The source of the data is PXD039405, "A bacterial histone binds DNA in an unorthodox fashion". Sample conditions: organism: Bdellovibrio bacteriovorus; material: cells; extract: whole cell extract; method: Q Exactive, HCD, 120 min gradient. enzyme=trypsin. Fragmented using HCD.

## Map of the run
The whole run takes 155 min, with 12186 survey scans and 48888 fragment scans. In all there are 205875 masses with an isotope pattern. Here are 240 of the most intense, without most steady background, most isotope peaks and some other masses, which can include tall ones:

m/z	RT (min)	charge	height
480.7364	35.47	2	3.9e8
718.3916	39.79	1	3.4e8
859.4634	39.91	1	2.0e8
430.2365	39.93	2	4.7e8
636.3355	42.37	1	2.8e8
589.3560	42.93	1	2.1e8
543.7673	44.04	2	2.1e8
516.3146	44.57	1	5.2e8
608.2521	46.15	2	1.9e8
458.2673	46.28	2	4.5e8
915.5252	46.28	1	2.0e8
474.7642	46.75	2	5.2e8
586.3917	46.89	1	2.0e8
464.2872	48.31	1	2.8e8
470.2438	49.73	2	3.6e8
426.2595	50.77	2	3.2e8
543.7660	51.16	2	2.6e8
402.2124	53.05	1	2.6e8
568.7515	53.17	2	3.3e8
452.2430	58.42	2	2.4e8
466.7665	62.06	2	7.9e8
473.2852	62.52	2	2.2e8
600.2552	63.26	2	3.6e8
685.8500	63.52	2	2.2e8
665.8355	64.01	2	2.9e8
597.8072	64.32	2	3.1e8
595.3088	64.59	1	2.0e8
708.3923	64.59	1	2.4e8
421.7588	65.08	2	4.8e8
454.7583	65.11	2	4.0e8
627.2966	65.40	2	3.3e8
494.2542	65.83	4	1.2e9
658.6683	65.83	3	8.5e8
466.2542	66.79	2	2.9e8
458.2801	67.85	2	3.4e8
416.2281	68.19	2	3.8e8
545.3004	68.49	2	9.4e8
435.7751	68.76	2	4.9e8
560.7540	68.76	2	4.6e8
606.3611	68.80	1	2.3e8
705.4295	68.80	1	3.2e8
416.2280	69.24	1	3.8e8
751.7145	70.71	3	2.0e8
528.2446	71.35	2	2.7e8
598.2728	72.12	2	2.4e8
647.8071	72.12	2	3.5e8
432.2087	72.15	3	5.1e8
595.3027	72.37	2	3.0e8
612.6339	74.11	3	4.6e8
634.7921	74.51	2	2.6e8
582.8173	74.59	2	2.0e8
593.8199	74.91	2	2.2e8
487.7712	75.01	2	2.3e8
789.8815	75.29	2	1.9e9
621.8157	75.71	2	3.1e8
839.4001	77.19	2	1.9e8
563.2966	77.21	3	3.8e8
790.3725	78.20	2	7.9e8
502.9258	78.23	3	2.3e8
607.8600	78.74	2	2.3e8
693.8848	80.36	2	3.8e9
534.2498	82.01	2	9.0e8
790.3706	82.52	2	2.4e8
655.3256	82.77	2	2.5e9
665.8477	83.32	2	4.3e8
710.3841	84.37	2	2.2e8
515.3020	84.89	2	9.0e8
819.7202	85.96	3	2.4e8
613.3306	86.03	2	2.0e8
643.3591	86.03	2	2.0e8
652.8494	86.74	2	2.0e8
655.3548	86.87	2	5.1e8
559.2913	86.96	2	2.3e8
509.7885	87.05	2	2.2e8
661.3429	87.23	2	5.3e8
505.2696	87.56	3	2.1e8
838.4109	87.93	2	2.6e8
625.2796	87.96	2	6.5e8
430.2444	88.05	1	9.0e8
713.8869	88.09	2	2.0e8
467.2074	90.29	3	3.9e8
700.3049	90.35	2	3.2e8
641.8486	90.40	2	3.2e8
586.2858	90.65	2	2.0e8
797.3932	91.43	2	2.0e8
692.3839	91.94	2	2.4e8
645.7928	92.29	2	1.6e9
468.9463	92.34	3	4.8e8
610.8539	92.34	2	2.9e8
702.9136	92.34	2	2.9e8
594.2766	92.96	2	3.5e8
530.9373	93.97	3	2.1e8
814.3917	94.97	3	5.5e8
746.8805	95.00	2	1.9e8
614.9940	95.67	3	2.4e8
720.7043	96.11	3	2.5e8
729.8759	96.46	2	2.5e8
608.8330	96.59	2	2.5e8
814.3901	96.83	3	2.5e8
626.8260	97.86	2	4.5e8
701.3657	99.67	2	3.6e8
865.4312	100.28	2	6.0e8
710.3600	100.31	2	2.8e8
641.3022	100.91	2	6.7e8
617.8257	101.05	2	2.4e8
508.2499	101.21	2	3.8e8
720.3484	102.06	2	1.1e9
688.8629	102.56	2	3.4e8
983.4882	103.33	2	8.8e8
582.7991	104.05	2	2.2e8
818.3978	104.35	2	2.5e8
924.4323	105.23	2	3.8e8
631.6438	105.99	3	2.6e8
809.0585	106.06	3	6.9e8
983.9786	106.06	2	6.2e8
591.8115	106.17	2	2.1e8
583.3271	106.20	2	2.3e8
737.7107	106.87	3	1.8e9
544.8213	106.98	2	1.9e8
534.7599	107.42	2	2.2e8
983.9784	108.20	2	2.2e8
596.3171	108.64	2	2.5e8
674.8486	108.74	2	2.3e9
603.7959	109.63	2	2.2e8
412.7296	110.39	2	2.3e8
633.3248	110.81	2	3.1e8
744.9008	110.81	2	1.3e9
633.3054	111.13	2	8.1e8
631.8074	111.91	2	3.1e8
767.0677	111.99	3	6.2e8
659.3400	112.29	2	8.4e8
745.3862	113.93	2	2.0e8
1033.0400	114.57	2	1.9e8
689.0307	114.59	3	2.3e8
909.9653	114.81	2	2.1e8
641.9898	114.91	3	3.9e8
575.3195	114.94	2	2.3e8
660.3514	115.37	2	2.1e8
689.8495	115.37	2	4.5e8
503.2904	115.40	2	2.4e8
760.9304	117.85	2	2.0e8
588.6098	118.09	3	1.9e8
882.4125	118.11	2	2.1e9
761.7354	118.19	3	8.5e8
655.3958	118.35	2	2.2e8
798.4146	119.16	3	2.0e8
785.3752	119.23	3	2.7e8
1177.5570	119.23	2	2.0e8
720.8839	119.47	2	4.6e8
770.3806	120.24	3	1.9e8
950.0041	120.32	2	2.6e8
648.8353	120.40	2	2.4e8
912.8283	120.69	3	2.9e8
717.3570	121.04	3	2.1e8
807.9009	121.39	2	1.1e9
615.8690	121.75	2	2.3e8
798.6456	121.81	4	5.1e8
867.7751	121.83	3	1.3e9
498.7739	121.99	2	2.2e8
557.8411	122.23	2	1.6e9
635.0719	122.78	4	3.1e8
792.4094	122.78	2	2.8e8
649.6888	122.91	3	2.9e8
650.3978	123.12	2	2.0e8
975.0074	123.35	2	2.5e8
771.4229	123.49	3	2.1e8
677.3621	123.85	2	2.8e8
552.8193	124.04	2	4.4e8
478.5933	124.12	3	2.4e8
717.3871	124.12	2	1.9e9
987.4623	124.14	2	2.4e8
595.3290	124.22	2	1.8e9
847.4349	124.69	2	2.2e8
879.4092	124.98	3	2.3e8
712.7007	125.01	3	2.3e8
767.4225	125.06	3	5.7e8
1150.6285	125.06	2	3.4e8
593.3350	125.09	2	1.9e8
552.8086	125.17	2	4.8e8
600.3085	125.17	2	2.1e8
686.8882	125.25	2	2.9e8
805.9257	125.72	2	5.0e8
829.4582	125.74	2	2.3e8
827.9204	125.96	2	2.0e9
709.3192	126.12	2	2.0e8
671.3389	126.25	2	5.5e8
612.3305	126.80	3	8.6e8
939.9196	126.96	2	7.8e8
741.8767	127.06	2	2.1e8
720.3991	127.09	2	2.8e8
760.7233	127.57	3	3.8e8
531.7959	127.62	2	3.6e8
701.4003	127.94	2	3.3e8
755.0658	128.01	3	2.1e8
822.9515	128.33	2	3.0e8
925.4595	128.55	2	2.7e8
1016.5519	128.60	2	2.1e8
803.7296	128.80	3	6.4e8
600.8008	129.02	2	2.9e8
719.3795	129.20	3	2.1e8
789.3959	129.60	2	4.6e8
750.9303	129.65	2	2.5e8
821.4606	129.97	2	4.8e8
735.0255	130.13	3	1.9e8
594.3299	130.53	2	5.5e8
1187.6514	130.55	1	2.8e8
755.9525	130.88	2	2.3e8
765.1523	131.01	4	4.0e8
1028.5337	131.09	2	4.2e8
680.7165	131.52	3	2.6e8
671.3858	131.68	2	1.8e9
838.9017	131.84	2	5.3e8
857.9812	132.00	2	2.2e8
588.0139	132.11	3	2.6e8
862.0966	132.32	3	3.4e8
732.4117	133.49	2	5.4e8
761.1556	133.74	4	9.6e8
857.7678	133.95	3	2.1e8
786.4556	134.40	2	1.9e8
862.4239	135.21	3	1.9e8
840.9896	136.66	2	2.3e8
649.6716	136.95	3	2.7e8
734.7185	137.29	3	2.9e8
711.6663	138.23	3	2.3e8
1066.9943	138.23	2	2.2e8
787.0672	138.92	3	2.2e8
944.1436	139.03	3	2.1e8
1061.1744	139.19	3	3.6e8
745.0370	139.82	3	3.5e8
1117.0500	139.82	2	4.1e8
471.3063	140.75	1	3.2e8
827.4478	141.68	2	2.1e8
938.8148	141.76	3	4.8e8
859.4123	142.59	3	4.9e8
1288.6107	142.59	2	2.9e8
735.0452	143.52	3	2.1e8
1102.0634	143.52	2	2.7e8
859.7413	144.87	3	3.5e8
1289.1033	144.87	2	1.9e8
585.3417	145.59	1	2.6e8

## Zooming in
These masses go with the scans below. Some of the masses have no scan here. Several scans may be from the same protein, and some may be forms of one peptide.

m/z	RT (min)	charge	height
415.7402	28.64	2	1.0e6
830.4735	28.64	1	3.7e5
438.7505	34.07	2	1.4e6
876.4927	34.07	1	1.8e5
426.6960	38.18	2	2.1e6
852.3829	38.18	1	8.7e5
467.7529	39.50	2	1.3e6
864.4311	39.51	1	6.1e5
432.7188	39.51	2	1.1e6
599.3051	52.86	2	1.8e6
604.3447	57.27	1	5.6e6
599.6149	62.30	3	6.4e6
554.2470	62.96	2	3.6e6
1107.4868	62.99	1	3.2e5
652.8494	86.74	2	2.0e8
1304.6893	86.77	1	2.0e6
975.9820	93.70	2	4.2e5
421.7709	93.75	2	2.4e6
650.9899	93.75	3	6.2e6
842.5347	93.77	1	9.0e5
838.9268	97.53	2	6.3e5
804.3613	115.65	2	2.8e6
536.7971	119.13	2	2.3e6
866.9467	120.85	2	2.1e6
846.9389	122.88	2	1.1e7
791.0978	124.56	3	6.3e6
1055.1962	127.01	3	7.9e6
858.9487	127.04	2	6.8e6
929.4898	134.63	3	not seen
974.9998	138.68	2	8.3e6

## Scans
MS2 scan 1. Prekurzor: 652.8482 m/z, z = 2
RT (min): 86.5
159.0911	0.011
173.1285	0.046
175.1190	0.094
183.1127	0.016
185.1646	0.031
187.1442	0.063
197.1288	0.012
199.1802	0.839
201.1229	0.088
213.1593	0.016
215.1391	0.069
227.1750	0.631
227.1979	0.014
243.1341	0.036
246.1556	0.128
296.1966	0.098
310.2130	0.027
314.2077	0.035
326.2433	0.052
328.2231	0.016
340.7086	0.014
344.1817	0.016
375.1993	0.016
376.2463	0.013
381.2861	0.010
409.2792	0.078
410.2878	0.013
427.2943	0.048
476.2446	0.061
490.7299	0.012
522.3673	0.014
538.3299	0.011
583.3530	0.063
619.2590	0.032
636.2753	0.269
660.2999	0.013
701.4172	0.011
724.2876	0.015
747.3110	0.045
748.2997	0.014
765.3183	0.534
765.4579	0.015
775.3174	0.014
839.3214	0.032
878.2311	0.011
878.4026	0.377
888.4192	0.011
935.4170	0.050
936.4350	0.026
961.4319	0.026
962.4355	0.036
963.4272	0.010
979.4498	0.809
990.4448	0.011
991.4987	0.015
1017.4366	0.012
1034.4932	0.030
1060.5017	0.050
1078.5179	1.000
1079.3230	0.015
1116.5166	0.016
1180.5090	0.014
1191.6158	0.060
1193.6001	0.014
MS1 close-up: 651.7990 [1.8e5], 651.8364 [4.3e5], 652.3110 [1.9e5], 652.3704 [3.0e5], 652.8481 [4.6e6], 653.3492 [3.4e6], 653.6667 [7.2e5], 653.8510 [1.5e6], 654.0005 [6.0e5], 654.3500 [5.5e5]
Marked peaks: {"175.1190": "y1+ +R", "246.1556": "y2+ +A", "375.1993": "y3+ +E", "476.2446": "y4+ +T", "636.2753": "y5+ +C(cam)", "765.3183": "y6+ +E", "878.4026": "y7+ +L", "979.4498": "y8+ +T", "1078.5179": "y9+ +V", "227.1750": "b2+ +II", "326.2433": "b3+ +V", "427.2943": "b4+ +T", "747.3110": "y6-H2O+", "961.4319": "y8-H2O+", "1060.5017": "y9-H2O+", "409.2792": "b4-H2O+", "522.3673": "b5-H2O+", "199.1802": "a2+", "173.1285": "int(VT-CO)", "183.1127": "int(VT-H2O)", "185.1646": "int(IV-CO)", "187.1442": "int(TL-CO)", "197.1288": "int(TL-H2O)", "201.1229": "int(VT)", "213.1593": "int(IV)", "215.1391": "int(TL)", "243.1341": "int(LE)", "296.1966": "int(IVT-H2O)", "314.2077": "int(IVT)", "344.1817": "int(TLE)"}
Possible identities:
1. IIVTLEC(cam)TEAR	0.99
Source protein: Large ribosomal subunit protein bL33 (rpmG, A0A1Z3N7D4)

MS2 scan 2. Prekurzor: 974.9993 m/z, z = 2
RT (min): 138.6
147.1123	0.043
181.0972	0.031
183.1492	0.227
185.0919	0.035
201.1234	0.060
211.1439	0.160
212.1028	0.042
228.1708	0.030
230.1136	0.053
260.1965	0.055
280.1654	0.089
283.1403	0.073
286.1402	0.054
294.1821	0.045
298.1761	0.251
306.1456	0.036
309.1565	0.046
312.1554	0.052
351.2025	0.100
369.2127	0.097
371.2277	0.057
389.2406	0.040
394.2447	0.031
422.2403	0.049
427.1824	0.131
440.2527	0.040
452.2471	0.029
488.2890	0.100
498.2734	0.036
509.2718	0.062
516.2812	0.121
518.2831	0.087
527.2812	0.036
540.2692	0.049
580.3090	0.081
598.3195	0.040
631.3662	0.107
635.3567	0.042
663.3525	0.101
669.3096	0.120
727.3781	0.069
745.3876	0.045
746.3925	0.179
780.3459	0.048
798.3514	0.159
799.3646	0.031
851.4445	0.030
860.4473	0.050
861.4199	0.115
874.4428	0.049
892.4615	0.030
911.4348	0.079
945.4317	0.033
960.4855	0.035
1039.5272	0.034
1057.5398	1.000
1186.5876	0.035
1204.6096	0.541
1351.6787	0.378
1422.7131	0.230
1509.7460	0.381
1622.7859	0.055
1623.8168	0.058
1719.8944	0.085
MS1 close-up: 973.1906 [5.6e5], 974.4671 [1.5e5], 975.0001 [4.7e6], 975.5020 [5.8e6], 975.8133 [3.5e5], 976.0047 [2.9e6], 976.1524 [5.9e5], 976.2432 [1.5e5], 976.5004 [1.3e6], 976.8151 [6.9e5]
Marked peaks: {"147.1123": "y1+ +K", "260.1965": "y2+ +L", "389.2406": "y3+ +E", "518.2831": "y4+ +E", "631.3662": "y5+ +L", "746.3925": "y6+ +D", "861.4199": "y7+ +D", "960.4855": "y8+ +V", "1057.5398": "y9+ +P", "1204.6096": "y10+ +F", "1351.6787": "y11+ +F", "1422.7131": "y12+ +A", "1509.7460": "y13+ +S", "1719.8944": "y15+ +PL", "860.4473": "y15++", "230.1136": "b3+ +GAT", "440.2527": "b5+ +PL", "527.2812": "b6+ +S", "598.3195": "b7+ +A", "745.3876": "b8+ +F", "892.4615": "b9+ +F", "371.2277": "y3-H2O+", "1039.5272": "y9-H2O+", "851.4445": "y15-H2O++", "212.1028": "b3-H2O+", "309.1565": "b4-H2O+", "422.2403": "b5-H2O+", "509.2718": "b6-H2O+", "580.3090": "b7-H2O+", "727.3781": "b8-H2O+", "874.4428": "b9-H2O+", "183.1492": "int(PL-CO)", "201.1234": "int(LS)", "211.1439": "int(PL)", "280.1654": "int(PLS-H2O)", "298.1761": "int(PLS)", "306.1456": "int(SAF)", "312.1554": "int(PVD)", "369.2127": "int(PLSA)", "427.1824": "int(PVDD)", "516.2812": "int(PLSAF)", "540.2692": "int(PVDDL)", "663.3525": "int(PLSAFF)", "669.3096": "int(PVDDLE)"}
Possible identities:
1. GATPLSAFFPVDDLEELK	0.99
Source protein: Fumarylacetoacetase-like C-terminal domain-containing protein (Bd1253, Q6MNK0)

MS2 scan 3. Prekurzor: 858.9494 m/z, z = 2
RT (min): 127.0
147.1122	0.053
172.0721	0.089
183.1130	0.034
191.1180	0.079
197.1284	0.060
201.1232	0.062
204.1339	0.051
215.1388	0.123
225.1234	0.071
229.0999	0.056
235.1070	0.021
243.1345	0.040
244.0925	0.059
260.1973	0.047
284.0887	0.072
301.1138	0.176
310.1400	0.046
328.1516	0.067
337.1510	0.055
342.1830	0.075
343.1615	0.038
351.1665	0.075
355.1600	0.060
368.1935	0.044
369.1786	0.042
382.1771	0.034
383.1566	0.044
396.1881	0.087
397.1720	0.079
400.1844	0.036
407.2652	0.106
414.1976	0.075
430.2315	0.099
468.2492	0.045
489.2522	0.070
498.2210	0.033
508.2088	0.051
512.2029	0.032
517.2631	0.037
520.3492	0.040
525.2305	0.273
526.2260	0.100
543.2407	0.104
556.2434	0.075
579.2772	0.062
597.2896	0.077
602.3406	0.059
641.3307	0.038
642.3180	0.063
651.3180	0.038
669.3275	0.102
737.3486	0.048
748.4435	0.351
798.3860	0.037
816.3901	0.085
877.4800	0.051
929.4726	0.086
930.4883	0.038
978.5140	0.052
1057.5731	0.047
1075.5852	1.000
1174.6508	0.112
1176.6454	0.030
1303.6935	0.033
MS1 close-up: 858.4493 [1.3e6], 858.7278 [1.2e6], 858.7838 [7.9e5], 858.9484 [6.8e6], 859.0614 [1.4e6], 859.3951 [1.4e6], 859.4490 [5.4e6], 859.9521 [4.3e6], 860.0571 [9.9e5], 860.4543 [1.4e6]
Marked peaks: {"147.1122": "y1+ +K", "260.1973": "y2+ +L", "407.2652": "y3+ +F", "520.3492": "y4+ +I", "748.4435": "y6+ +PM", "877.4800": "y7+ +E", "1075.5852": "y9+ +PT", "1174.6508": "y10+ +V", "1303.6935": "y11+ +E", "243.1345": "b2+ +EL", "414.1976": "b4+ +GN", "543.2407": "b5+ +E", "642.3180": "b6+ +V", "1057.5731": "y9-H2O+", "225.1234": "b2-H2O+", "396.1881": "b4-H2O+", "397.1720": "b4-NH3+", "525.2305": "b5-H2O+", "215.1388": "a2+", "172.0721": "int(GN)", "197.1284": "int(VP)", "229.0999": "int(PM)", "244.0925": "int(NE)", "301.1138": "int(GNE)", "310.1400": "int(PTE-H2O)", "328.1516": "int(PTE)", "342.1830": "int(PMI)", "343.1615": "int(NEV)", "400.1844": "int(GNEV)", "489.2522": "int(PMIF)", "556.2434": "int(PTEPM)", "602.3406": "int(PMIFL)", "669.3275": "int(PTEPMI)"}
Possible identities:
1. ELGNEVPTEPMIFLK	0.99
Source protein: Fumarylacetoacetase-like C-terminal domain-containing protein (Bd1253, Q6MNK0)

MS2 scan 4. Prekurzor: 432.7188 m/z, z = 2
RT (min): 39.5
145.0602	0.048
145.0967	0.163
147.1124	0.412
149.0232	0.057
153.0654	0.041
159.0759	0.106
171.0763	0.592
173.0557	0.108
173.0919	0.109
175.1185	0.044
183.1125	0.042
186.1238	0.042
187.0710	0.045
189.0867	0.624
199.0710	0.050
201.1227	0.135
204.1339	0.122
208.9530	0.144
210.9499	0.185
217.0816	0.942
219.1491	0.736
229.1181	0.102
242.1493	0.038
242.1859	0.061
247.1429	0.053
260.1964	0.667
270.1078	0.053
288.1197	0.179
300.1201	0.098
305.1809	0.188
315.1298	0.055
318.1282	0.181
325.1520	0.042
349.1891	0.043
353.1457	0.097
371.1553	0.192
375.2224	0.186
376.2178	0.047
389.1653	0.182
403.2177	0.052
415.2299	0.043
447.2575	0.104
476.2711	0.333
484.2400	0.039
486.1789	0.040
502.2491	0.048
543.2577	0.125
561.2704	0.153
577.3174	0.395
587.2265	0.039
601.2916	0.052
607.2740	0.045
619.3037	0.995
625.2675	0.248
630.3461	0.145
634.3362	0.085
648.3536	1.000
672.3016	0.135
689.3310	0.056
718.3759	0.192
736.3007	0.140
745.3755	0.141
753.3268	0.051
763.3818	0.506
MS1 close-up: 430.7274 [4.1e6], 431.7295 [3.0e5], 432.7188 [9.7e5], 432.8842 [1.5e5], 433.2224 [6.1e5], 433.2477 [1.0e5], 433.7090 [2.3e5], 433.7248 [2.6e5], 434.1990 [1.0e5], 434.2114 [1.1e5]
Marked peaks: {"147.1124": "y1+ +K", "260.1964": "y2+ +L", "375.2224": "y3+ +D", "476.2711": "y4+ +T", "577.3174": "y5+ +T", "648.3536": "y6+ +A", "763.3818": "y7+ +D", "217.0816": "b2+ +TD", "288.1197": "b3+ +A", "389.1653": "b4+ +T", "242.1859": "y2-H2O+", "630.3461": "y6-H2O+", "745.3755": "y7-H2O+", "199.0710": "b2-H2O+", "270.1078": "b3-H2O+", "371.1553": "b4-H2O+", "587.2265": "b6-H2O+", "189.0867": "a2+", "145.0967": "int(AT-CO)", "159.0759": "int(DA-CO)", "173.0919": "int(AT)", "187.0710": "int(DA)", "201.1227": "int(DL-CO)", "229.1181": "int(DL)", "300.1201": "int(TTD-H2O)", "318.1282": "int(TTD)"}
Possible identities:
1. TDATTDLK	0.99
Source protein: Hypothetical transmembrane ptotein yneE (yneE, Q6MLK6)

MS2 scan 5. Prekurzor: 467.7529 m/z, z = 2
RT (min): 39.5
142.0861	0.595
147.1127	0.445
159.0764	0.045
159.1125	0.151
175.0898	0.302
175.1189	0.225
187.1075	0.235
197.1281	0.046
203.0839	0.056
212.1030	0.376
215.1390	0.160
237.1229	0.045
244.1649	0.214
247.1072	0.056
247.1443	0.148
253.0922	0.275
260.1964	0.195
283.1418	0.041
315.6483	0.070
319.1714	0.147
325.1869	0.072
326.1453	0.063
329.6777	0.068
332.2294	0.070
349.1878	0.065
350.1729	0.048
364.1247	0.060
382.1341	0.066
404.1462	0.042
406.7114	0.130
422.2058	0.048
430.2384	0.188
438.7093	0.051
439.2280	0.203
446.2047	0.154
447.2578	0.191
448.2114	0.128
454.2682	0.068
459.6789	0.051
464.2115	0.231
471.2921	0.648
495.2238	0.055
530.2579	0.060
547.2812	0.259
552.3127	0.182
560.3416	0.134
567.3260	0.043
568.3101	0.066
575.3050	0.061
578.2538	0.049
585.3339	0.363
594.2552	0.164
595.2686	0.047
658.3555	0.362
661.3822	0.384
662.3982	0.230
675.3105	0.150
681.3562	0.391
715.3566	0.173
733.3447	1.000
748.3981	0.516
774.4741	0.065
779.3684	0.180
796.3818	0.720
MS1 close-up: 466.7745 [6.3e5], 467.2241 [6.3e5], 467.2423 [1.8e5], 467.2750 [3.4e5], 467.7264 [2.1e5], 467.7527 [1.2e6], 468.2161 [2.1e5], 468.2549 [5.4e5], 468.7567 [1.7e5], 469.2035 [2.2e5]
Marked peaks: {"147.1127": "y1+ +K", "260.1964": "y2+ +L", "471.2921": "y4+ +PN", "585.3339": "y5+ +N", "748.3981": "y6+ +Y", "350.1729": "b2+ +K(cm)Y", "464.2115": "b3+ +N", "675.3105": "b5+ +PN", "454.2682": "y4-NH3+", "568.3101": "y5-NH3+", "446.2047": "b3-H2O+", "159.1125": "a1+", "325.1869": "int(PNL)", "326.1453": "int(NPN)", "439.2280": "int(NPNL)"}
Possible identities:
1. K(cm)YNPNLK	0.75
Source protein: Large ribosomal subunit protein bL33 (rpmG, A0A1Z3N7D4), if the peptide is right

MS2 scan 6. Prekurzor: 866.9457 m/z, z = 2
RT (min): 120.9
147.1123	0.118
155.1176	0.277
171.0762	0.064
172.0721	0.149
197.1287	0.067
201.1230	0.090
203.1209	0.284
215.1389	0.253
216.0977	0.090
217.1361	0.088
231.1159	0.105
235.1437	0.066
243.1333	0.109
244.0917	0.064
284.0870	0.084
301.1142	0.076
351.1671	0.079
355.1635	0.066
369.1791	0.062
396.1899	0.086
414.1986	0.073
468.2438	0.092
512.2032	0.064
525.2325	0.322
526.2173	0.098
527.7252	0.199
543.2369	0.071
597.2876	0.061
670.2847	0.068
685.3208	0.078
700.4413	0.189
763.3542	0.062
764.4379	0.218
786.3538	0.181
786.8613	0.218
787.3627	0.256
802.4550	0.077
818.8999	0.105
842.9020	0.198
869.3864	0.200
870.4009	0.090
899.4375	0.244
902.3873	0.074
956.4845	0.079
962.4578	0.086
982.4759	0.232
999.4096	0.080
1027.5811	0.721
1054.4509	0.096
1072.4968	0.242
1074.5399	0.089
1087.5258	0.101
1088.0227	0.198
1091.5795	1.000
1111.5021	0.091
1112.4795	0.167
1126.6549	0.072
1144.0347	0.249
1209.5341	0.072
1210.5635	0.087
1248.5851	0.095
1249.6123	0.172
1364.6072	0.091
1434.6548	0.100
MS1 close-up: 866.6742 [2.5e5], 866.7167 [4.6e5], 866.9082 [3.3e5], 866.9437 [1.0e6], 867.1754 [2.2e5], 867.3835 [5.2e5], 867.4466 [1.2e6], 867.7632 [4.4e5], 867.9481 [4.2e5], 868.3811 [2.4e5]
Compared with scan 3, the neutral mass is about 15.99 Da heavier. Shared peaks include that scan's b2+, b4+, b5+ and y1+. Moved by the same mass: scan 3's y6+ to 764.4379, y9+ to 1091.5795.
Marked peaks: {"147.1123": "y1+ +K", "764.4379": "y6+", "1091.5795": "y9+ +PTE", "243.1333": "b2+ +EL", "414.1986": "b4+ +GN", "543.2369": "b5+ +E", "700.4413": "y6-CH4SO+", "1027.5811": "y9-CH4SO+", "1074.5399": "y9-NH3+", "1126.6549": "y10-CH4SO+", "396.1899": "b4-H2O+", "525.2325": "b5-H2O+", "526.2173": "b5-NH3+", "215.1389": "a2+", "301.1142": "int(GNE)", "685.3208": "int(PTEPM(ox)I)"}
Possible identities:
1. ELGNEVPTEPM(ox)IFLK	0.90
Source protein: Fumarylacetoacetase-like C-terminal domain-containing protein (Bd1253, Q6MNK0)

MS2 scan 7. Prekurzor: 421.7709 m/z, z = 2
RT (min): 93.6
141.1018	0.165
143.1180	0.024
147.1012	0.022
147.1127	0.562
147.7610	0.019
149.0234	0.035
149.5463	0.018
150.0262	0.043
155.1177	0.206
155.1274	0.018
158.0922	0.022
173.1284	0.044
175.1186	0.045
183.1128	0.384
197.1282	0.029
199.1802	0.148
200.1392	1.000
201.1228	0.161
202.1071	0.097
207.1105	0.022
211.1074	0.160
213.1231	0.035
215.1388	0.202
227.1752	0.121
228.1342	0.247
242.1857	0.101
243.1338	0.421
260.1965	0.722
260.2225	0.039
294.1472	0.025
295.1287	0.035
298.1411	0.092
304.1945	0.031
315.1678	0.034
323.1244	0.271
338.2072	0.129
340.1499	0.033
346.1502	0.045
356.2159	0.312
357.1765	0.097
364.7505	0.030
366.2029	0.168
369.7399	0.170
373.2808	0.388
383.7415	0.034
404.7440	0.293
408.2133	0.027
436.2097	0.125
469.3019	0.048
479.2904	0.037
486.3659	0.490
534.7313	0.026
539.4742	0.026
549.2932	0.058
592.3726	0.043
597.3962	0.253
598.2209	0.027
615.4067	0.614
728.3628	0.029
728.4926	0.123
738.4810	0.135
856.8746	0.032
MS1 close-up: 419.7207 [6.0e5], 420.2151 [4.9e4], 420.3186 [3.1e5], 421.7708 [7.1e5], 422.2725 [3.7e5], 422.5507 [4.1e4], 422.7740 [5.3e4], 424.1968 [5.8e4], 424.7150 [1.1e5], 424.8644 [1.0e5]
Marked peaks: {"147.1127": "y1+ +K", "260.1965": "y2+ +L", "373.2808": "y3+ +I", "486.3659": "y4+ +I", "615.4067": "y5+ +E", "728.4926": "y6+ +L", "364.7505": "y6++", "228.1342": "b2+ +NL", "357.1765": "b3+ +E", "242.1857": "y2-H2O+", "597.3962": "y5-H2O+", "211.1074": "b2-NH3+", "340.1499": "b3-NH3+", "200.1392": "a2+", "199.1802": "int(II-CO)", "215.1388": "int(LE-CO)", "227.1752": "int(II)", "243.1338": "int(LE)", "338.2072": "int(LEI-H2O)", "356.2159": "int(LEI)", "469.3019": "int(LEII)"}
Possible identities:
1. NLEIILK	0.99
Source protein: Fumarylacetoacetase-like C-terminal domain-containing protein (Bd1253, Q6MNK0)

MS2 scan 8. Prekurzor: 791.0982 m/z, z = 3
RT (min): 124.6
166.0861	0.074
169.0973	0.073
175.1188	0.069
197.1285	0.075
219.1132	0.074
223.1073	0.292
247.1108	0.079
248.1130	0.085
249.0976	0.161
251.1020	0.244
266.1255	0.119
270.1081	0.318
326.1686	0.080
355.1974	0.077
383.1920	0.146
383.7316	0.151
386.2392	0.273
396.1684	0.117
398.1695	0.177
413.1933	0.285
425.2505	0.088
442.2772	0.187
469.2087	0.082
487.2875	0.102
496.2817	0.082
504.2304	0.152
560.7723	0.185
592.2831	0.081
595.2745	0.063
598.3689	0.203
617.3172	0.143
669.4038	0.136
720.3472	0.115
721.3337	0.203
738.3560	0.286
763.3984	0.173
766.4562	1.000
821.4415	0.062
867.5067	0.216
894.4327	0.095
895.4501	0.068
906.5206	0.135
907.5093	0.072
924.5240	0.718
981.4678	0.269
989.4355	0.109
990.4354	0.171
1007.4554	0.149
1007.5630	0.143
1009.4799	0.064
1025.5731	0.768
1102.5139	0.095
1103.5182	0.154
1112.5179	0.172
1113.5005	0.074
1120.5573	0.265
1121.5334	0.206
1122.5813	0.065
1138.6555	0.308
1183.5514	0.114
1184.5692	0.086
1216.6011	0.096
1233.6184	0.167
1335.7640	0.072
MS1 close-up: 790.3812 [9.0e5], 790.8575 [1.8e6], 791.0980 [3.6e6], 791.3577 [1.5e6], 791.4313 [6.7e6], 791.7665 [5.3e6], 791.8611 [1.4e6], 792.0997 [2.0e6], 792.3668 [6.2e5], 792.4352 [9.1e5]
Marked peaks: {"175.1188": "y1+ +R", "442.2772": "y4+ +GPI", "598.3689": "y6+ +GV", "669.4038": "y7+ +A", "766.4562": "y8+ +P", "383.7316": "y8++", "867.5067": "y9+ +T", "924.5240": "y10+ +G", "1025.5731": "y11+ +T", "1138.6555": "y12+ +L", "266.1255": "b2+ +QH", "413.1933": "b3+ +F", "738.3560": "b6+ +PVE", "1007.4554": "b9+ +PGD", "504.2304": "b9++", "560.7723": "b10++ +L", "1233.6184": "b11+ +L", "617.3172": "b11++", "425.2505": "y4-NH3+", "906.5206": "y10-H2O+", "1007.5630": "y11-H2O+", "248.1130": "b2-H2O+", "249.0976": "b2-NH3+", "396.1684": "b3-NH3+", "247.1108": "b4-NH3++", "592.2831": "b5-NH3+", "720.3472": "b6-H2O+", "721.3337": "b6-NH3+", "990.4354": "b9-NH3+", "1103.5182": "b10-NH3+", "1216.6011": "b11-NH3+", "169.0973": "int(PA)", "197.1285": "int(PV)", "270.1081": "int(PGD)", "326.1686": "int(PVE)", "383.1920": "int(VEPG)", "595.2745": "int(PVEPGD)"}
Possible identities:
1. QHFPVEPGDLLLTGTPAGVGPIR	0.99
Source protein: Fumarylacetoacetase-like C-terminal domain-containing protein (Bd1253, Q6MNK0)
Likely also present: SYFAMSMFETPAAK, charge 2, m/z 790.86; its peaks: b2+ 251.1020, y4+ 386.2392, b3+ 398.1695, b4+ 469.2087, y5+ 487.2875, y7+ 763.3984, y8+ 894.4327, y9+ 981.4678, y10+ 1112.5179, y11+ 1183.5514

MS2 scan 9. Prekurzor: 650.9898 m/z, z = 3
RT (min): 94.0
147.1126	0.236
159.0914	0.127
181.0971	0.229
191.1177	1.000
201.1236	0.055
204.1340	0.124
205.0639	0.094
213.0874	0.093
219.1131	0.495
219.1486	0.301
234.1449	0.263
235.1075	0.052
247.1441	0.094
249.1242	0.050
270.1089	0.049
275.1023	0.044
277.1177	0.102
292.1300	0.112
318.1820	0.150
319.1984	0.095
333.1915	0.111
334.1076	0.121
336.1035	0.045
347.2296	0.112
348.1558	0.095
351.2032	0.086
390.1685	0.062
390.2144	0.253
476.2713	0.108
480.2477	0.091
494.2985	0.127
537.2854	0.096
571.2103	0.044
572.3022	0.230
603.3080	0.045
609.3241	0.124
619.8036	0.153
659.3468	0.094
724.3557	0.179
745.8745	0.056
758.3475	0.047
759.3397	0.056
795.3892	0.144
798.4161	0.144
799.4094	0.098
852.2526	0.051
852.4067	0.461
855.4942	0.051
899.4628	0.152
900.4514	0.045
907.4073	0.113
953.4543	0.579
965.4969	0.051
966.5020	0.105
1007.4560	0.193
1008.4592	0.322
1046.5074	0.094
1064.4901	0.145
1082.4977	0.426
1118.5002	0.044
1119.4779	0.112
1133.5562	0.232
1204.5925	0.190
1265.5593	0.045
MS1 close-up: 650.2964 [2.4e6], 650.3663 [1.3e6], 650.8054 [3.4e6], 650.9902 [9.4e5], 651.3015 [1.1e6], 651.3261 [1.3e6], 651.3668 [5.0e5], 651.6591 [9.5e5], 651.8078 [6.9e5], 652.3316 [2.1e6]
Marked peaks: {"147.1126": "y1+ +K", "204.1340": "y2+ +G", "798.4161": "y7+", "899.4628": "y8+ +T", "1133.5562": "y10+ +SF", "1204.5925": "y11+ +A", "659.3468": "y12++ +I", "247.1441": "b2+ +VF", "219.1486": "a2+"}
Possible identities:
1. VFSQGDIASFTPRPEDGK	0.99
Source protein: dITP/XTP pyrophosphatase (Bd2701, Q6MJR8)

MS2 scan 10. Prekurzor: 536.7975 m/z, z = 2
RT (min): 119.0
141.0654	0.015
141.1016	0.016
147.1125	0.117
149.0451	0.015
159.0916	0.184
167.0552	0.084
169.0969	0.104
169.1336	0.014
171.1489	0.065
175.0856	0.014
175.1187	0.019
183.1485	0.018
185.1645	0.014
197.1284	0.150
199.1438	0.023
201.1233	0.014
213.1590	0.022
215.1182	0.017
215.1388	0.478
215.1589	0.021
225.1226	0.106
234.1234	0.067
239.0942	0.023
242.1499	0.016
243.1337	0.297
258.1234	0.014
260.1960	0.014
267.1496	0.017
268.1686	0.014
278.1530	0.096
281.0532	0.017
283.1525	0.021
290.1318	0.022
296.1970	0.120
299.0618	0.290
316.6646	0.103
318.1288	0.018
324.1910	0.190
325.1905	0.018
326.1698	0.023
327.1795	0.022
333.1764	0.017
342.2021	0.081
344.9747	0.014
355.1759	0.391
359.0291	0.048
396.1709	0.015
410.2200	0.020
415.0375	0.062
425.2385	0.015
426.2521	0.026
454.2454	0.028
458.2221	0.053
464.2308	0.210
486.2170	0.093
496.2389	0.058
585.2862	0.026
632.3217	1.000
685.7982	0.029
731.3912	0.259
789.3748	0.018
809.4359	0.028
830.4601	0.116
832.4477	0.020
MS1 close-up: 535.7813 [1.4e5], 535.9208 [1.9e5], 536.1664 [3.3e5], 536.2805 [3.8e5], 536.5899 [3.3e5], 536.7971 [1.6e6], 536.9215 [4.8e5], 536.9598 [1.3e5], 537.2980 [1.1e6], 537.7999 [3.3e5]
Marked peaks: {"147.1125": "y1+ +K", "278.1530": "y2+ +M", "464.2308": "y3+ +W", "632.3217": "y5+ +PA", "316.6646": "y5++", "731.3912": "y6+ +V", "830.4601": "y7+ +V", "243.1337": "b2+ +EL", "342.2021": "b3+ +V", "225.1226": "b2-H2O+", "324.1910": "b3-H2O+", "215.1388": "a2+", "141.1016": "int(PA-CO)", "169.0969": "int(PA)", "169.1336": "int(VP-CO)", "171.1489": "int(VV-CO)", "185.1645": "int(LV-CO)", "197.1284": "int(VP)", "199.1438": "int(VV)", "213.1590": "int(LV)", "258.1234": "int(AW)", "290.1318": "int(WM-CO)", "296.1970": "int(VVP)", "318.1288": "int(WM)", "355.1759": "int(PAW)", "454.2454": "int(VPAW)", "486.2170": "int(PAWM)", "159.0916": "imm(W)"}
Possible identities:
1. ELVVPAWMK	0.99
Source protein: Fumarylacetoacetase-like C-terminal domain-containing protein (Bd1253, Q6MNK0)

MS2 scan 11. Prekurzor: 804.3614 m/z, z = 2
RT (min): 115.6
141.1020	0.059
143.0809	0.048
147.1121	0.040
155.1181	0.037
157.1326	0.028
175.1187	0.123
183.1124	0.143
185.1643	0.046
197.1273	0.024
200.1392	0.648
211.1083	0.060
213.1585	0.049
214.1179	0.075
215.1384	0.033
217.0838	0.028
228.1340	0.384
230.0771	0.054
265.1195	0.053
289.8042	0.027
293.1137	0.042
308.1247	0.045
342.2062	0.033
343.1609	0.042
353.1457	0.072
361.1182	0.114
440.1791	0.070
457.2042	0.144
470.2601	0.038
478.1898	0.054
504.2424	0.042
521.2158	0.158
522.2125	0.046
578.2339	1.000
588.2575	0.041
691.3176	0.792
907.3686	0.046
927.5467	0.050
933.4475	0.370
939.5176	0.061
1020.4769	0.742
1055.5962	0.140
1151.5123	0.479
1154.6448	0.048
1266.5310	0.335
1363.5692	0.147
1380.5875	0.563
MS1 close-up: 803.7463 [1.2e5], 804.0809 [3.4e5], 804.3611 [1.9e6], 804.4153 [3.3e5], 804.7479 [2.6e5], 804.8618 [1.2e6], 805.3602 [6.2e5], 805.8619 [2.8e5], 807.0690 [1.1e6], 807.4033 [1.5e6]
Marked peaks: {"175.1187": "y1+ +R", "521.2158": "y4+ +GC(cam)E", "578.2339": "y5+ +G", "691.3176": "y6+ +L", "933.4475": "y8+ +EI", "1020.4769": "y9+ +S", "1151.5123": "y10+ +M", "1380.5875": "y12+ +ND", "228.1340": "b2+ +NL", "457.2042": "b4+ +ND", "1363.5692": "y12-NH3+", "211.1083": "b2-NH3+", "440.1791": "b4-NH3+", "200.1392": "a2+", "217.0838": "int(SE)", "230.0771": "int(ND)", "343.1609": "int(LND)", "361.1182": "int(NDM)"}
Possible identities:
1. NLNDMSEILGGC(cam)ER	0.99
Source protein: Hypothetical transmembrane ptotein yneE (yneE, Q6MLK6)

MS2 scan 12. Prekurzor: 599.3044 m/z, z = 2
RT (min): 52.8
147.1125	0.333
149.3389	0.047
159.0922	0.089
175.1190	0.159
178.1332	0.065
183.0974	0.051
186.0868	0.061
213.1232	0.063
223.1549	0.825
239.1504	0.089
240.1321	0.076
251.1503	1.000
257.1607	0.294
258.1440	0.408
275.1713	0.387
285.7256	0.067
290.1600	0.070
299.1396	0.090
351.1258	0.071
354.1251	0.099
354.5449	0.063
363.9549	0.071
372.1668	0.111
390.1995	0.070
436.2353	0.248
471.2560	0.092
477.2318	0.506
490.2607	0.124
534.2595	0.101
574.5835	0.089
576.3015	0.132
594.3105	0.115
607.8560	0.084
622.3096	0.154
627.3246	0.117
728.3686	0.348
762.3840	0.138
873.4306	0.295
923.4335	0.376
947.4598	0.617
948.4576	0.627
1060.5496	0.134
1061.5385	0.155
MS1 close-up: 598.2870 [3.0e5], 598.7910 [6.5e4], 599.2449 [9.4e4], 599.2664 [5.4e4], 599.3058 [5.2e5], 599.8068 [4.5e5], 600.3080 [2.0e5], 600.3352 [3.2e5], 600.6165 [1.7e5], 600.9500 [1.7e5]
Marked peaks: {"147.1125": "y1+ +K", "275.1713": "y2+ +Q", "390.1995": "y3+ +D", "477.2318": "y4+ +S", "576.3015": "y5+ +V", "762.3840": "y6+ +W", "947.4598": "y8+ +GQ", "1060.5496": "y9+ +L", "251.1503": "b2+ +HL", "436.2353": "b4+ +GQ", "622.3096": "b5+ +W", "923.4335": "b8+ +VSD", "257.1607": "y2-H2O+", "258.1440": "y2-NH3+", "290.1600": "b3-H2O+", "223.1549": "a2+", "186.0868": "int(GQ)", "372.1668": "int(GQW)", "159.0922": "imm(W)", "948.4576": "y8+ 13C"}
Possible identities:
1. HLGQWVSDQK	0.99
Source protein: Hypothetical transmembrane ptotein yneE (yneE, Q6MLK6)

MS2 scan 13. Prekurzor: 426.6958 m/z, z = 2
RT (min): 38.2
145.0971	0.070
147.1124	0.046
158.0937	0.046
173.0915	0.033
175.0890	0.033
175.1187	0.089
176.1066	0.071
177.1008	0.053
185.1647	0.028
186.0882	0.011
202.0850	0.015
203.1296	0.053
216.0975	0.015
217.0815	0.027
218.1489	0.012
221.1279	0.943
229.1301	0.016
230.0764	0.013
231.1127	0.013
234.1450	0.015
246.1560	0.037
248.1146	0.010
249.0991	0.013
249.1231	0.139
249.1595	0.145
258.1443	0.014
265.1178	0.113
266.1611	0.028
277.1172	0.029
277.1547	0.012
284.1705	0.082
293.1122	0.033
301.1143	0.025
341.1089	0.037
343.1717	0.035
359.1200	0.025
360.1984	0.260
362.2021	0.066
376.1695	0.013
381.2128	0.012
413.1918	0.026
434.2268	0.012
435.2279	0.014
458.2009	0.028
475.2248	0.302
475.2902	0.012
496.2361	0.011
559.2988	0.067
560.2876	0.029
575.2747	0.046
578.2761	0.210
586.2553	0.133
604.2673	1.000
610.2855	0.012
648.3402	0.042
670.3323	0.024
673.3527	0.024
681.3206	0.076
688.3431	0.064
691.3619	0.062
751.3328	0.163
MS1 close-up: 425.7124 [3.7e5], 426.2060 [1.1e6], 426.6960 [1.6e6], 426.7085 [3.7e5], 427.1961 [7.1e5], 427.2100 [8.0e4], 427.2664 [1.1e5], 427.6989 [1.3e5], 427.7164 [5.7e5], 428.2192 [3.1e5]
Marked peaks: {"175.1187": "y1+ +R", "246.1560": "y2+ +A", "360.1984": "y3+ +N", "475.2248": "y4+ +D", "604.2673": "y5+ +E", "751.3328": "y6+ +F", "376.1695": "y6++", "249.1231": "b2+ +TF", "158.0937": "y1-NH3+", "229.1301": "y2-NH3+", "343.1717": "y3-NH3+", "458.2009": "y4-NH3+", "586.2553": "y5-H2O+", "231.1127": "b2-H2O+", "221.1279": "a2+", "186.0882": "int(NA)", "230.0764": "int(DN)", "277.1172": "int(FE)", "301.1143": "int(DNA)", "341.1089": "int(EDN-H2O)", "359.1200": "int(EDN)"}
Possible identities:
1. TFEDNAR	0.99
Source protein: dITP/XTP pyrophosphatase (Bd2701, Q6MJR8)

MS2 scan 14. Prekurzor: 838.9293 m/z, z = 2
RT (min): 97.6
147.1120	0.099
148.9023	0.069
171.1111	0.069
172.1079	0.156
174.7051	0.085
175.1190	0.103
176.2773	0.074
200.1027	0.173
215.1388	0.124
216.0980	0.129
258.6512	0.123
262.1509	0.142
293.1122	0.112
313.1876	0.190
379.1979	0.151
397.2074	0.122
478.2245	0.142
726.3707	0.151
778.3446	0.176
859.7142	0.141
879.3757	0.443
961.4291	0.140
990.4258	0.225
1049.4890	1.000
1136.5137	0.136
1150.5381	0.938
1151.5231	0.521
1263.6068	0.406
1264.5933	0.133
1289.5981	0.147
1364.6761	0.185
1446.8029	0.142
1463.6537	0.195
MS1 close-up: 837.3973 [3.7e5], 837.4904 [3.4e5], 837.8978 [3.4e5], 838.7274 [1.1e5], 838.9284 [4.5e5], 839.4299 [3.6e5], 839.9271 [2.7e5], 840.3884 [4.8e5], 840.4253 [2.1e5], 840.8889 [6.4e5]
Marked peaks: {"175.1190": "y1+ +R", "262.1509": "y2+ +S", "478.2245": "y4+ +SE", "778.3446": "y7+ +AND", "879.3757": "y8+ +T", "1049.4890": "y10+ +GL", "1150.5381": "y11+ +T", "1263.6068": "y12+ +L", "1364.6761": "y13+ +T", "200.1027": "b2+ +QA", "313.1876": "b3+ +L", "397.2074": "b4-NH3+", "172.1079": "a2+", "171.1111": "int(GL)", "215.1388": "int(LT)"}
Possible identities:
1. QALTLTGLTANDSESR	0.99
Source protein: Hypothetical transmembrane ptotein yneE (yneE, Q6MLK6)

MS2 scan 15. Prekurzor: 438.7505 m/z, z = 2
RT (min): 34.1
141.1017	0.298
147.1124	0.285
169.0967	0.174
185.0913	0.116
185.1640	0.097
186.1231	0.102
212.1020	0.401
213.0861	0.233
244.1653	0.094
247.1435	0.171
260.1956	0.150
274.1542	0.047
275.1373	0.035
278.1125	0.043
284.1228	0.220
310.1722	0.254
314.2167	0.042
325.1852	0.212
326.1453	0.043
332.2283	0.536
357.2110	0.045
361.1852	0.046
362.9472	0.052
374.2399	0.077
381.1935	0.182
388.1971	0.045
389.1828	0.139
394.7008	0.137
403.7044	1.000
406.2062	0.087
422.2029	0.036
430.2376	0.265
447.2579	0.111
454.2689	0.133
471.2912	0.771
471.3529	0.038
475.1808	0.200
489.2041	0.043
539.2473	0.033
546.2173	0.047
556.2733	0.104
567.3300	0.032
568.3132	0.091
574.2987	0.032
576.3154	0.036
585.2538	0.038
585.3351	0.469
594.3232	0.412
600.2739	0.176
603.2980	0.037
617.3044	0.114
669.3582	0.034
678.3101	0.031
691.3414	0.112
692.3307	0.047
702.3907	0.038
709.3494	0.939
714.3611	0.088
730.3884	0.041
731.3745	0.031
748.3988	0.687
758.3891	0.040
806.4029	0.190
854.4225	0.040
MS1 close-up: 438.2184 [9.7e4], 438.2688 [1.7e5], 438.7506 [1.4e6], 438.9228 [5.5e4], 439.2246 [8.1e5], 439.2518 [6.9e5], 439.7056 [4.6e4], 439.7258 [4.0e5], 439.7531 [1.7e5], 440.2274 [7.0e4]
Marked peaks: {"147.1124": "y1+ +K", "260.1956": "y2+ +L", "374.2399": "y3+ +N", "471.2912": "y4+ +P", "585.3351": "y5+ +N", "748.3988": "y6+ +Y", "406.2062": "b3+ +KYN", "617.3044": "b5+ +PN", "730.3884": "b6+ +L", "357.2110": "y3-NH3+", "454.2689": "y4-NH3+", "568.3132": "y5-NH3+", "731.3745": "y6-NH3+", "274.1542": "b2-H2O+", "275.1373": "b2-NH3+", "388.1971": "b3-H2O+", "389.1828": "b3-NH3+", "600.2739": "b5-NH3+", "702.3907": "a6+", "430.2376": "p-NH3++", "325.1852": "int(PNL)", "326.1453": "int(NPN)"}
Possible identities:
1. KYNPNLK	0.99
Source protein: Large ribosomal subunit protein bL33 (rpmG, A0A1Z3N7D4)

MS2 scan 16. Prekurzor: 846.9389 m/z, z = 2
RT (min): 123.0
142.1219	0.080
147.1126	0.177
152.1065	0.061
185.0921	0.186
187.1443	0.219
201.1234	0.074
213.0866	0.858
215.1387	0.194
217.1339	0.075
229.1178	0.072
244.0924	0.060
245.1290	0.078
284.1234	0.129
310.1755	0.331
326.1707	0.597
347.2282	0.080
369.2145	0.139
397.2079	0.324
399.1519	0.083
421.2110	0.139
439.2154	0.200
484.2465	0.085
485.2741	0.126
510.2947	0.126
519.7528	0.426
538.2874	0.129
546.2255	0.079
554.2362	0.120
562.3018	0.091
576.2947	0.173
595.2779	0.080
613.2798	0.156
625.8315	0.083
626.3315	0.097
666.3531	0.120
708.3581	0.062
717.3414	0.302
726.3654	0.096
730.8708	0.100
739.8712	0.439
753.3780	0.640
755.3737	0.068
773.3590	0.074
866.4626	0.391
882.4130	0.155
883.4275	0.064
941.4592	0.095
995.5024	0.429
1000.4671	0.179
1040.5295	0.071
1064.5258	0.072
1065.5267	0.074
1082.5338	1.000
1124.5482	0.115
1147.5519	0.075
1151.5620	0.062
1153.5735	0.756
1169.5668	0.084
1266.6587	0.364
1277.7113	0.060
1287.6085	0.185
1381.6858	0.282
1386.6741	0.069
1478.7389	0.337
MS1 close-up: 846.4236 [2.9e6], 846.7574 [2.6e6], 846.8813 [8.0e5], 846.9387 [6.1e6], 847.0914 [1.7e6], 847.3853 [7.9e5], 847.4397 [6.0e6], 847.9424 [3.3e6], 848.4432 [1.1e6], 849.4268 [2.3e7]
Marked peaks: {"147.1126": "y1+ +K", "310.1755": "y2+ +Y", "439.2154": "y3+ +E", "538.2874": "y4+ +V", "753.3780": "y6+ +SQ", "866.4626": "y7+ +L", "995.5024": "y8+ +E", "1082.5338": "y9+ +S", "1153.5735": "y10+ +A", "1266.6587": "y11+ +L", "1381.6858": "y12+ +D", "1478.7389": "y13+ +P", "739.8712": "y13++", "215.1387": "b2+ +LT", "421.2110": "y3-H2O+", "1064.5258": "y9-H2O+", "730.8708": "y13-H2O++", "187.1443": "a2+", "185.0921": "int(PD-CO)", "201.1234": "int(LS)", "213.0866": "int(PD)", "229.1178": "int(DL)", "326.1707": "int(PDL)", "397.2079": "int(PDLA)", "613.2798": "int(PDLASE)", "1065.5267": "y9-H2O+ 13C"}
Possible identities:
1. LTPDLASELSQVEYK	0.99
Source protein: Hypothetical transmembrane ptotein yneE (yneE, Q6MLK6)

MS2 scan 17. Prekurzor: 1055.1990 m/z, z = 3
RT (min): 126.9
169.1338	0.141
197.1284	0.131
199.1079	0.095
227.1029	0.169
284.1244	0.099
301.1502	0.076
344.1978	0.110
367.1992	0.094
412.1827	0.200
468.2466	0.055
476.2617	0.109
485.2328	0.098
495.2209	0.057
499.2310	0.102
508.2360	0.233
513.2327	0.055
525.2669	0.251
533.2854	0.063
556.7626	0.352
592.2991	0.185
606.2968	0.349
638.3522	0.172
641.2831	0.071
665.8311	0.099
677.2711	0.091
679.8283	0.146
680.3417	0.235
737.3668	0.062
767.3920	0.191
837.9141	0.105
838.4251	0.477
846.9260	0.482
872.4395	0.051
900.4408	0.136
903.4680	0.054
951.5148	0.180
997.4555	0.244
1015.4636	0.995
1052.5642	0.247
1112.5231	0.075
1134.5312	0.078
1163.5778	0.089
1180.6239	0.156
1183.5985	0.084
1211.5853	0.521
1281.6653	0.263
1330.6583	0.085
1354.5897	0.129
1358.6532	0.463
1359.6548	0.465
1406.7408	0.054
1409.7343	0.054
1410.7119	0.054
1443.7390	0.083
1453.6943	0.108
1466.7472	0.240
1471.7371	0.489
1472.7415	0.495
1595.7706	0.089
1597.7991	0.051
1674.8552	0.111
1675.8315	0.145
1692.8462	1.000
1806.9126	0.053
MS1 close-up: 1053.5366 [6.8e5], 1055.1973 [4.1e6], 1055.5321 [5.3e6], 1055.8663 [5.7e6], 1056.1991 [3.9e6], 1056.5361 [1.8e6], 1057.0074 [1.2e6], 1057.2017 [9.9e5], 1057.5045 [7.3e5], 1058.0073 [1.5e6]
Marked peaks: {"367.1992": "y3+ +GYK", "468.2466": "y4+ +T", "525.2669": "y5+ +G", "638.3522": "y6+ +L", "767.3920": "y7+ +E", "838.4251": "y8+ +A", "951.5148": "y9+ +L", "1052.5642": "y10+ +T", "1180.6239": "y11+ +Q", "1281.6653": "y12+ +T", "1409.7343": "y13+ +Q", "1466.7472": "y14+ +G", "1692.8462": "y16+ +PE", "846.9260": "y16++", "903.4680": "y17++ +I", "476.2617": "b5+", "533.2854": "b6+ +G", "737.3668": "b8+ +FG", "900.4408": "b9+ +Y", "1015.4636": "b10+ +D", "508.2360": "b10++", "1112.5231": "b11+ +P", "556.7626": "b11++", "1211.5853": "b12+ +V", "606.2968": "b12++", "1358.6532": "b13+ +F", "679.8283": "b13++", "1471.7371": "b14+ +I", "1163.5778": "b22++", "1675.8315": "y16-NH3+", "837.9141": "y16-H2O++", "997.4555": "b10-H2O+", "499.2310": "b10-H2O++", "872.4395": "a9+", "1330.6583": "a13+", "1443.7390": "a14+", "169.1338": "int(PV-CO)", "197.1284": "int(PV)", "199.1079": "int(PE-CO)", "227.1029": "int(PE)", "284.1244": "int(PEG)", "344.1978": "int(PVF)", "412.1827": "int(PEGQ)", "513.2327": "int(PEGQT)", "1359.6548": "b13+ 13C", "1472.7415": "b14+ 13C"}
Possible identities:
1. PAGLHGFGYDPVFIPEGQTQTLAELGTGYK	0.99
Source protein: dITP/XTP pyrophosphatase (Bd2701, Q6MJR8)

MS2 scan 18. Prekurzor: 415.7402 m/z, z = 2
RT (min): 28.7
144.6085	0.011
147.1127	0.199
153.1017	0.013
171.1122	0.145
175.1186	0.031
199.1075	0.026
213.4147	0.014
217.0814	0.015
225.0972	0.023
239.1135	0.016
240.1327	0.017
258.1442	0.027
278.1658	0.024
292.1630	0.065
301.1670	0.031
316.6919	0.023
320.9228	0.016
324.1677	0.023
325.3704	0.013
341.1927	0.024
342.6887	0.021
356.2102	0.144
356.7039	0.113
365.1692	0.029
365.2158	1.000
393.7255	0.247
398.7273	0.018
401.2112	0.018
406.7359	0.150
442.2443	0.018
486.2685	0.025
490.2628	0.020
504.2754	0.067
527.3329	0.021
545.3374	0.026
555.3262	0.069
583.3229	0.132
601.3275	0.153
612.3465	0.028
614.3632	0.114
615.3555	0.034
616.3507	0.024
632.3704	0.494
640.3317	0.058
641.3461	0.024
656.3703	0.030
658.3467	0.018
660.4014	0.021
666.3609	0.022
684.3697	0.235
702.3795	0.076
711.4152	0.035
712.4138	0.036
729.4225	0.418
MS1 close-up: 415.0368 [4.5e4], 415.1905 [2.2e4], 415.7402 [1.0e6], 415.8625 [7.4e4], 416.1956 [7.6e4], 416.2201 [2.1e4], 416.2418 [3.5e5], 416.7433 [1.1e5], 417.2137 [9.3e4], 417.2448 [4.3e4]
Marked peaks: {"147.1127": "y1+ +K", "545.3374": "y4+ +RLE", "632.3704": "y5+ +S", "316.6919": "y5++", "729.4225": "y6+ +P", "365.2158": "y6++", "199.1075": "b2+ +TP", "442.2443": "b4+ +SR", "555.3262": "b5+ +L", "278.1658": "b5++", "684.3697": "b6+ +E", "342.6887": "b6++", "527.3329": "y4-H2O+", "614.3632": "y5-H2O+", "615.3555": "y5-NH3+", "711.4152": "y6-H2O+", "356.2102": "y6-H2O++", "356.7039": "y6-NH3++", "666.3609": "b6-H2O+", "171.1122": "a2+", "258.1442": "a3+", "656.3703": "a6+", "406.7359": "p-H2O++", "341.1927": "int(PSR)", "486.2685": "int(SRLE)", "583.3229": "int(PSRLE)"}
Possible identities:
1. TPSRLEK	0.99
Source protein: Large ribosomal subunit protein bL33 (rpmG, A0A1Z3N7D4)

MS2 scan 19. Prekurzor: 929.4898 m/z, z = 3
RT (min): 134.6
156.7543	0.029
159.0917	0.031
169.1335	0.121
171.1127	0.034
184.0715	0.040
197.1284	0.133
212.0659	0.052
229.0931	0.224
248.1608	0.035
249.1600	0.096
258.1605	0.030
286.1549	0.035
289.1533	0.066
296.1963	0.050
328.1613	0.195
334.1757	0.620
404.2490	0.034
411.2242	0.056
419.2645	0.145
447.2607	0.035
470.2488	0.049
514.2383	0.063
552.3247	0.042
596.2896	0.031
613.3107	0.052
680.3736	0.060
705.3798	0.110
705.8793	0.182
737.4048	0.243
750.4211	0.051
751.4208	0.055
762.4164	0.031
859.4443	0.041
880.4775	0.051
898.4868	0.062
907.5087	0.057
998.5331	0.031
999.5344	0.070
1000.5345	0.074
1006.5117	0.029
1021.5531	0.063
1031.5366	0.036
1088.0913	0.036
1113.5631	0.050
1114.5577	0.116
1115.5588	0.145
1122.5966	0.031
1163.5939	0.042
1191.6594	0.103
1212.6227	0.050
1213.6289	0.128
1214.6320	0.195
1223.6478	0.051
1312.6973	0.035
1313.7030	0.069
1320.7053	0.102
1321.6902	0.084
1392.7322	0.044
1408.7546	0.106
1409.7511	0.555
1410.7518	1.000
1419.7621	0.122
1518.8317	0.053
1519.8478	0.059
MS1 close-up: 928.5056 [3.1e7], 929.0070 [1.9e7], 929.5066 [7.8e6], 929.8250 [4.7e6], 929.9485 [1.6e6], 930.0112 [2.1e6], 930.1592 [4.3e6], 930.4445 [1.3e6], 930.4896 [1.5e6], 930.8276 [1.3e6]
Marked peaks: {"470.2488": "y4+", "737.4048": "y7+ +PGI", "907.5087": "y9+ +GL", "1021.5531": "y10+ +N", "1191.6594": "y12+ +GL", "1320.7053": "y13+ +E", "1419.7621": "y14+ +V", "1518.8317": "y15+ +V", "880.4775": "y18++ +AGL", "229.0931": "b2+ +NN", "328.1613": "b3+ +V", "514.2383": "b4+ +W", "613.3107": "b5+ +V", "751.4208": "y15-NH3++", "212.0659": "b2-NH3+", "596.2896": "b5-NH3+", "159.0917": "imm(W)", "1519.8478": "y15+ 13C"}
Possible identities:
1. NNVWVLGEDAGLVVEGLNGLPGIHSAR	0.99
Source protein: dITP/XTP pyrophosphatase (Bd2701, Q6MJR8)

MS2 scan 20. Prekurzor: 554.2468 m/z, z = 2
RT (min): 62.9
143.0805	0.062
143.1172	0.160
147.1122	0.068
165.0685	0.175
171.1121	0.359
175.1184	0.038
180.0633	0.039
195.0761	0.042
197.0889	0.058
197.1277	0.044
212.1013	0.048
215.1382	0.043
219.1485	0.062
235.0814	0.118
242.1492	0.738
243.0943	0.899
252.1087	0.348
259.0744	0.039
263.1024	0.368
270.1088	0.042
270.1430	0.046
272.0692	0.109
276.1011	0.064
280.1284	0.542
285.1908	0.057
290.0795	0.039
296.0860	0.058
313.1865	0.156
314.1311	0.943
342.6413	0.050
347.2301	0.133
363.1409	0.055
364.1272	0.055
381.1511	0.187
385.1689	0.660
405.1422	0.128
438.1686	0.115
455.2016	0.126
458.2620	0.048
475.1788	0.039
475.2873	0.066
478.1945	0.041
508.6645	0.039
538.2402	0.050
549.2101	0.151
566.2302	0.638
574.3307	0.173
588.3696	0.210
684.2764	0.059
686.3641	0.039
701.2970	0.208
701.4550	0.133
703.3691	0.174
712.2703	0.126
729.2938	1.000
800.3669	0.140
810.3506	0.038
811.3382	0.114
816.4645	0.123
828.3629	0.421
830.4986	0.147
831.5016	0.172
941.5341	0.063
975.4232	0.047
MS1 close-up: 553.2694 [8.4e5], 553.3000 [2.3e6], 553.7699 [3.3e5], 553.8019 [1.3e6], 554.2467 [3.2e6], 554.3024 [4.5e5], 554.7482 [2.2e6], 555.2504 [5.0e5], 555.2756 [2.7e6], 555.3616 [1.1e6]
Marked peaks: {"280.1284": "y2+ +FN", "252.1087": "b2+ +NH", "381.1511": "b3+ +E", "438.1686": "b4+ +G", "566.2302": "b5+ +Q", "729.2938": "b6+ +Y", "828.3629": "b7+ +V", "975.4232": "b8+ +F", "263.1024": "y2-NH3+", "235.0814": "b2-NH3+", "363.1409": "b3-H2O+", "364.1272": "b3-NH3+", "712.2703": "b6-NH3+", "810.3506": "b7-H2O+", "811.3382": "b7-NH3+", "701.2970": "a6+", "800.3669": "a7+", "478.1945": "int(EGQY)"}
Possible identities:
1. NHEGQYVFN	0.99
Source protein: Hypothetical transmembrane ptotein yneE (yneE, Q6MLK6)
Likely also present: M(ox)QEILQTVK, charge 2, m/z 553.30; its peaks: y1+ 147.1122, b2+ 276.1011, y3+ 347.2301, b3+ 405.1422, y4+ 475.2873, y5+ 588.3696, y6+ 701.4550, y7+ 830.4986

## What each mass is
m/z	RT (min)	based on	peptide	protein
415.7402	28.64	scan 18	TPSRLEK	rpmG
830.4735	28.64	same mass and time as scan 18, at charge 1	TPSRLEK	rpmG
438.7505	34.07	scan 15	KYNPNLK	rpmG
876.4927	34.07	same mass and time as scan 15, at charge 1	KYNPNLK	rpmG
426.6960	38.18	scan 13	TFEDNAR	Bd2701
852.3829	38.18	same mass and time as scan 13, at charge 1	TFEDNAR	Bd2701
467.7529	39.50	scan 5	K(cm)YNPNLK (uncertain)	rpmG, if the peptide is right
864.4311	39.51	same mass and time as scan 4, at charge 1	TDATTDLK	yneE
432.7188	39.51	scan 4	TDATTDLK	yneE
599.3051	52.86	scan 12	HLGQWVSDQK	yneE
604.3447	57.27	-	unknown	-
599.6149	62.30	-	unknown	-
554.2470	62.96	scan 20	NHEGQYVFN	yneE
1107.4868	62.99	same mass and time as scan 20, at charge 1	NHEGQYVFN	yneE
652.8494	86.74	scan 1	IIVTLEC(cam)TEAR	rpmG
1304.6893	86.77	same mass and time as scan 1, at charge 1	IIVTLEC(cam)TEAR	rpmG
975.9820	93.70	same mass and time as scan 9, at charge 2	VFSQGDIASFTPRPEDGK	Bd2701
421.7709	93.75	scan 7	NLEIILK	Fumarylacetoacetase-like C-terminal domain-containing protein (Q6MNK0)
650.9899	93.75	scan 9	VFSQGDIASFTPRPEDGK	Bd2701
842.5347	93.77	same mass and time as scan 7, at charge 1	NLEIILK	Fumarylacetoacetase-like C-terminal domain-containing protein (Q6MNK0)
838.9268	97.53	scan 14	QALTLTGLTANDSESR	yneE
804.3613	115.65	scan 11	NLNDMSEILGGC(cam)ER	yneE
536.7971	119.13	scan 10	ELVVPAWMK	Fumarylacetoacetase-like C-terminal domain-containing protein (Q6MNK0)
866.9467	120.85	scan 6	ELGNEVPTEPM(ox)IFLK	Fumarylacetoacetase-like C-terminal domain-containing protein (Q6MNK0)
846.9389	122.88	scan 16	LTPDLASELSQVEYK	yneE
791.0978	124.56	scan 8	QHFPVEPGDLLLTGTPAGVGPIR	Fumarylacetoacetase-like C-terminal domain-containing protein (Q6MNK0)
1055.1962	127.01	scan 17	PAGLHGFGYDPVFIPEGQTQTLAELGTGYK	Bd2701
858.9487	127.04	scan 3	ELGNEVPTEPMIFLK	Fumarylacetoacetase-like C-terminal domain-containing protein (Q6MNK0)
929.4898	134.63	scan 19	NNVWVLGEDAGLVVEGLNGLPGIHSAR	Bd2701
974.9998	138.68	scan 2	GATPLSAFFPVDDLEELK	Fumarylacetoacetase-like C-terminal domain-containing protein (Q6MNK0)

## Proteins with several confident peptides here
- Scans 1, 15 and 18: 3 peptides of Large ribosomal subunit protein bL33 (rpmG, A0A1Z3N7D4). These scans cover residues 8-18, 36-42 and 44-50 of its 59 residues. Scan 5 may belong here too.
- Scans 2, 3, 6, 7, 8 and 10: 5 peptides of Fumarylacetoacetase-like C-terminal domain-containing protein (Bd1253, Q6MNK0). These scans cover residues 18-32, 43-51, 102-126 and 153-175 of its 195 residues.
- Scans 4, 11, 12, 14, 16 and 20: 6 peptides of Hypothetical transmembrane ptotein yneE (yneE, Q6MLK6). These scans cover residues 105-120, 140-147, 149-163, 170-179, 195-208 and 302-310 of its 310 residues.
- Scans 9, 13, 17 and 19: 4 peptides of dITP/XTP pyrophosphatase (Bd2701, Q6MJR8). These scans cover residues 28-52, 63-89 and 148-177 of its 199 residues.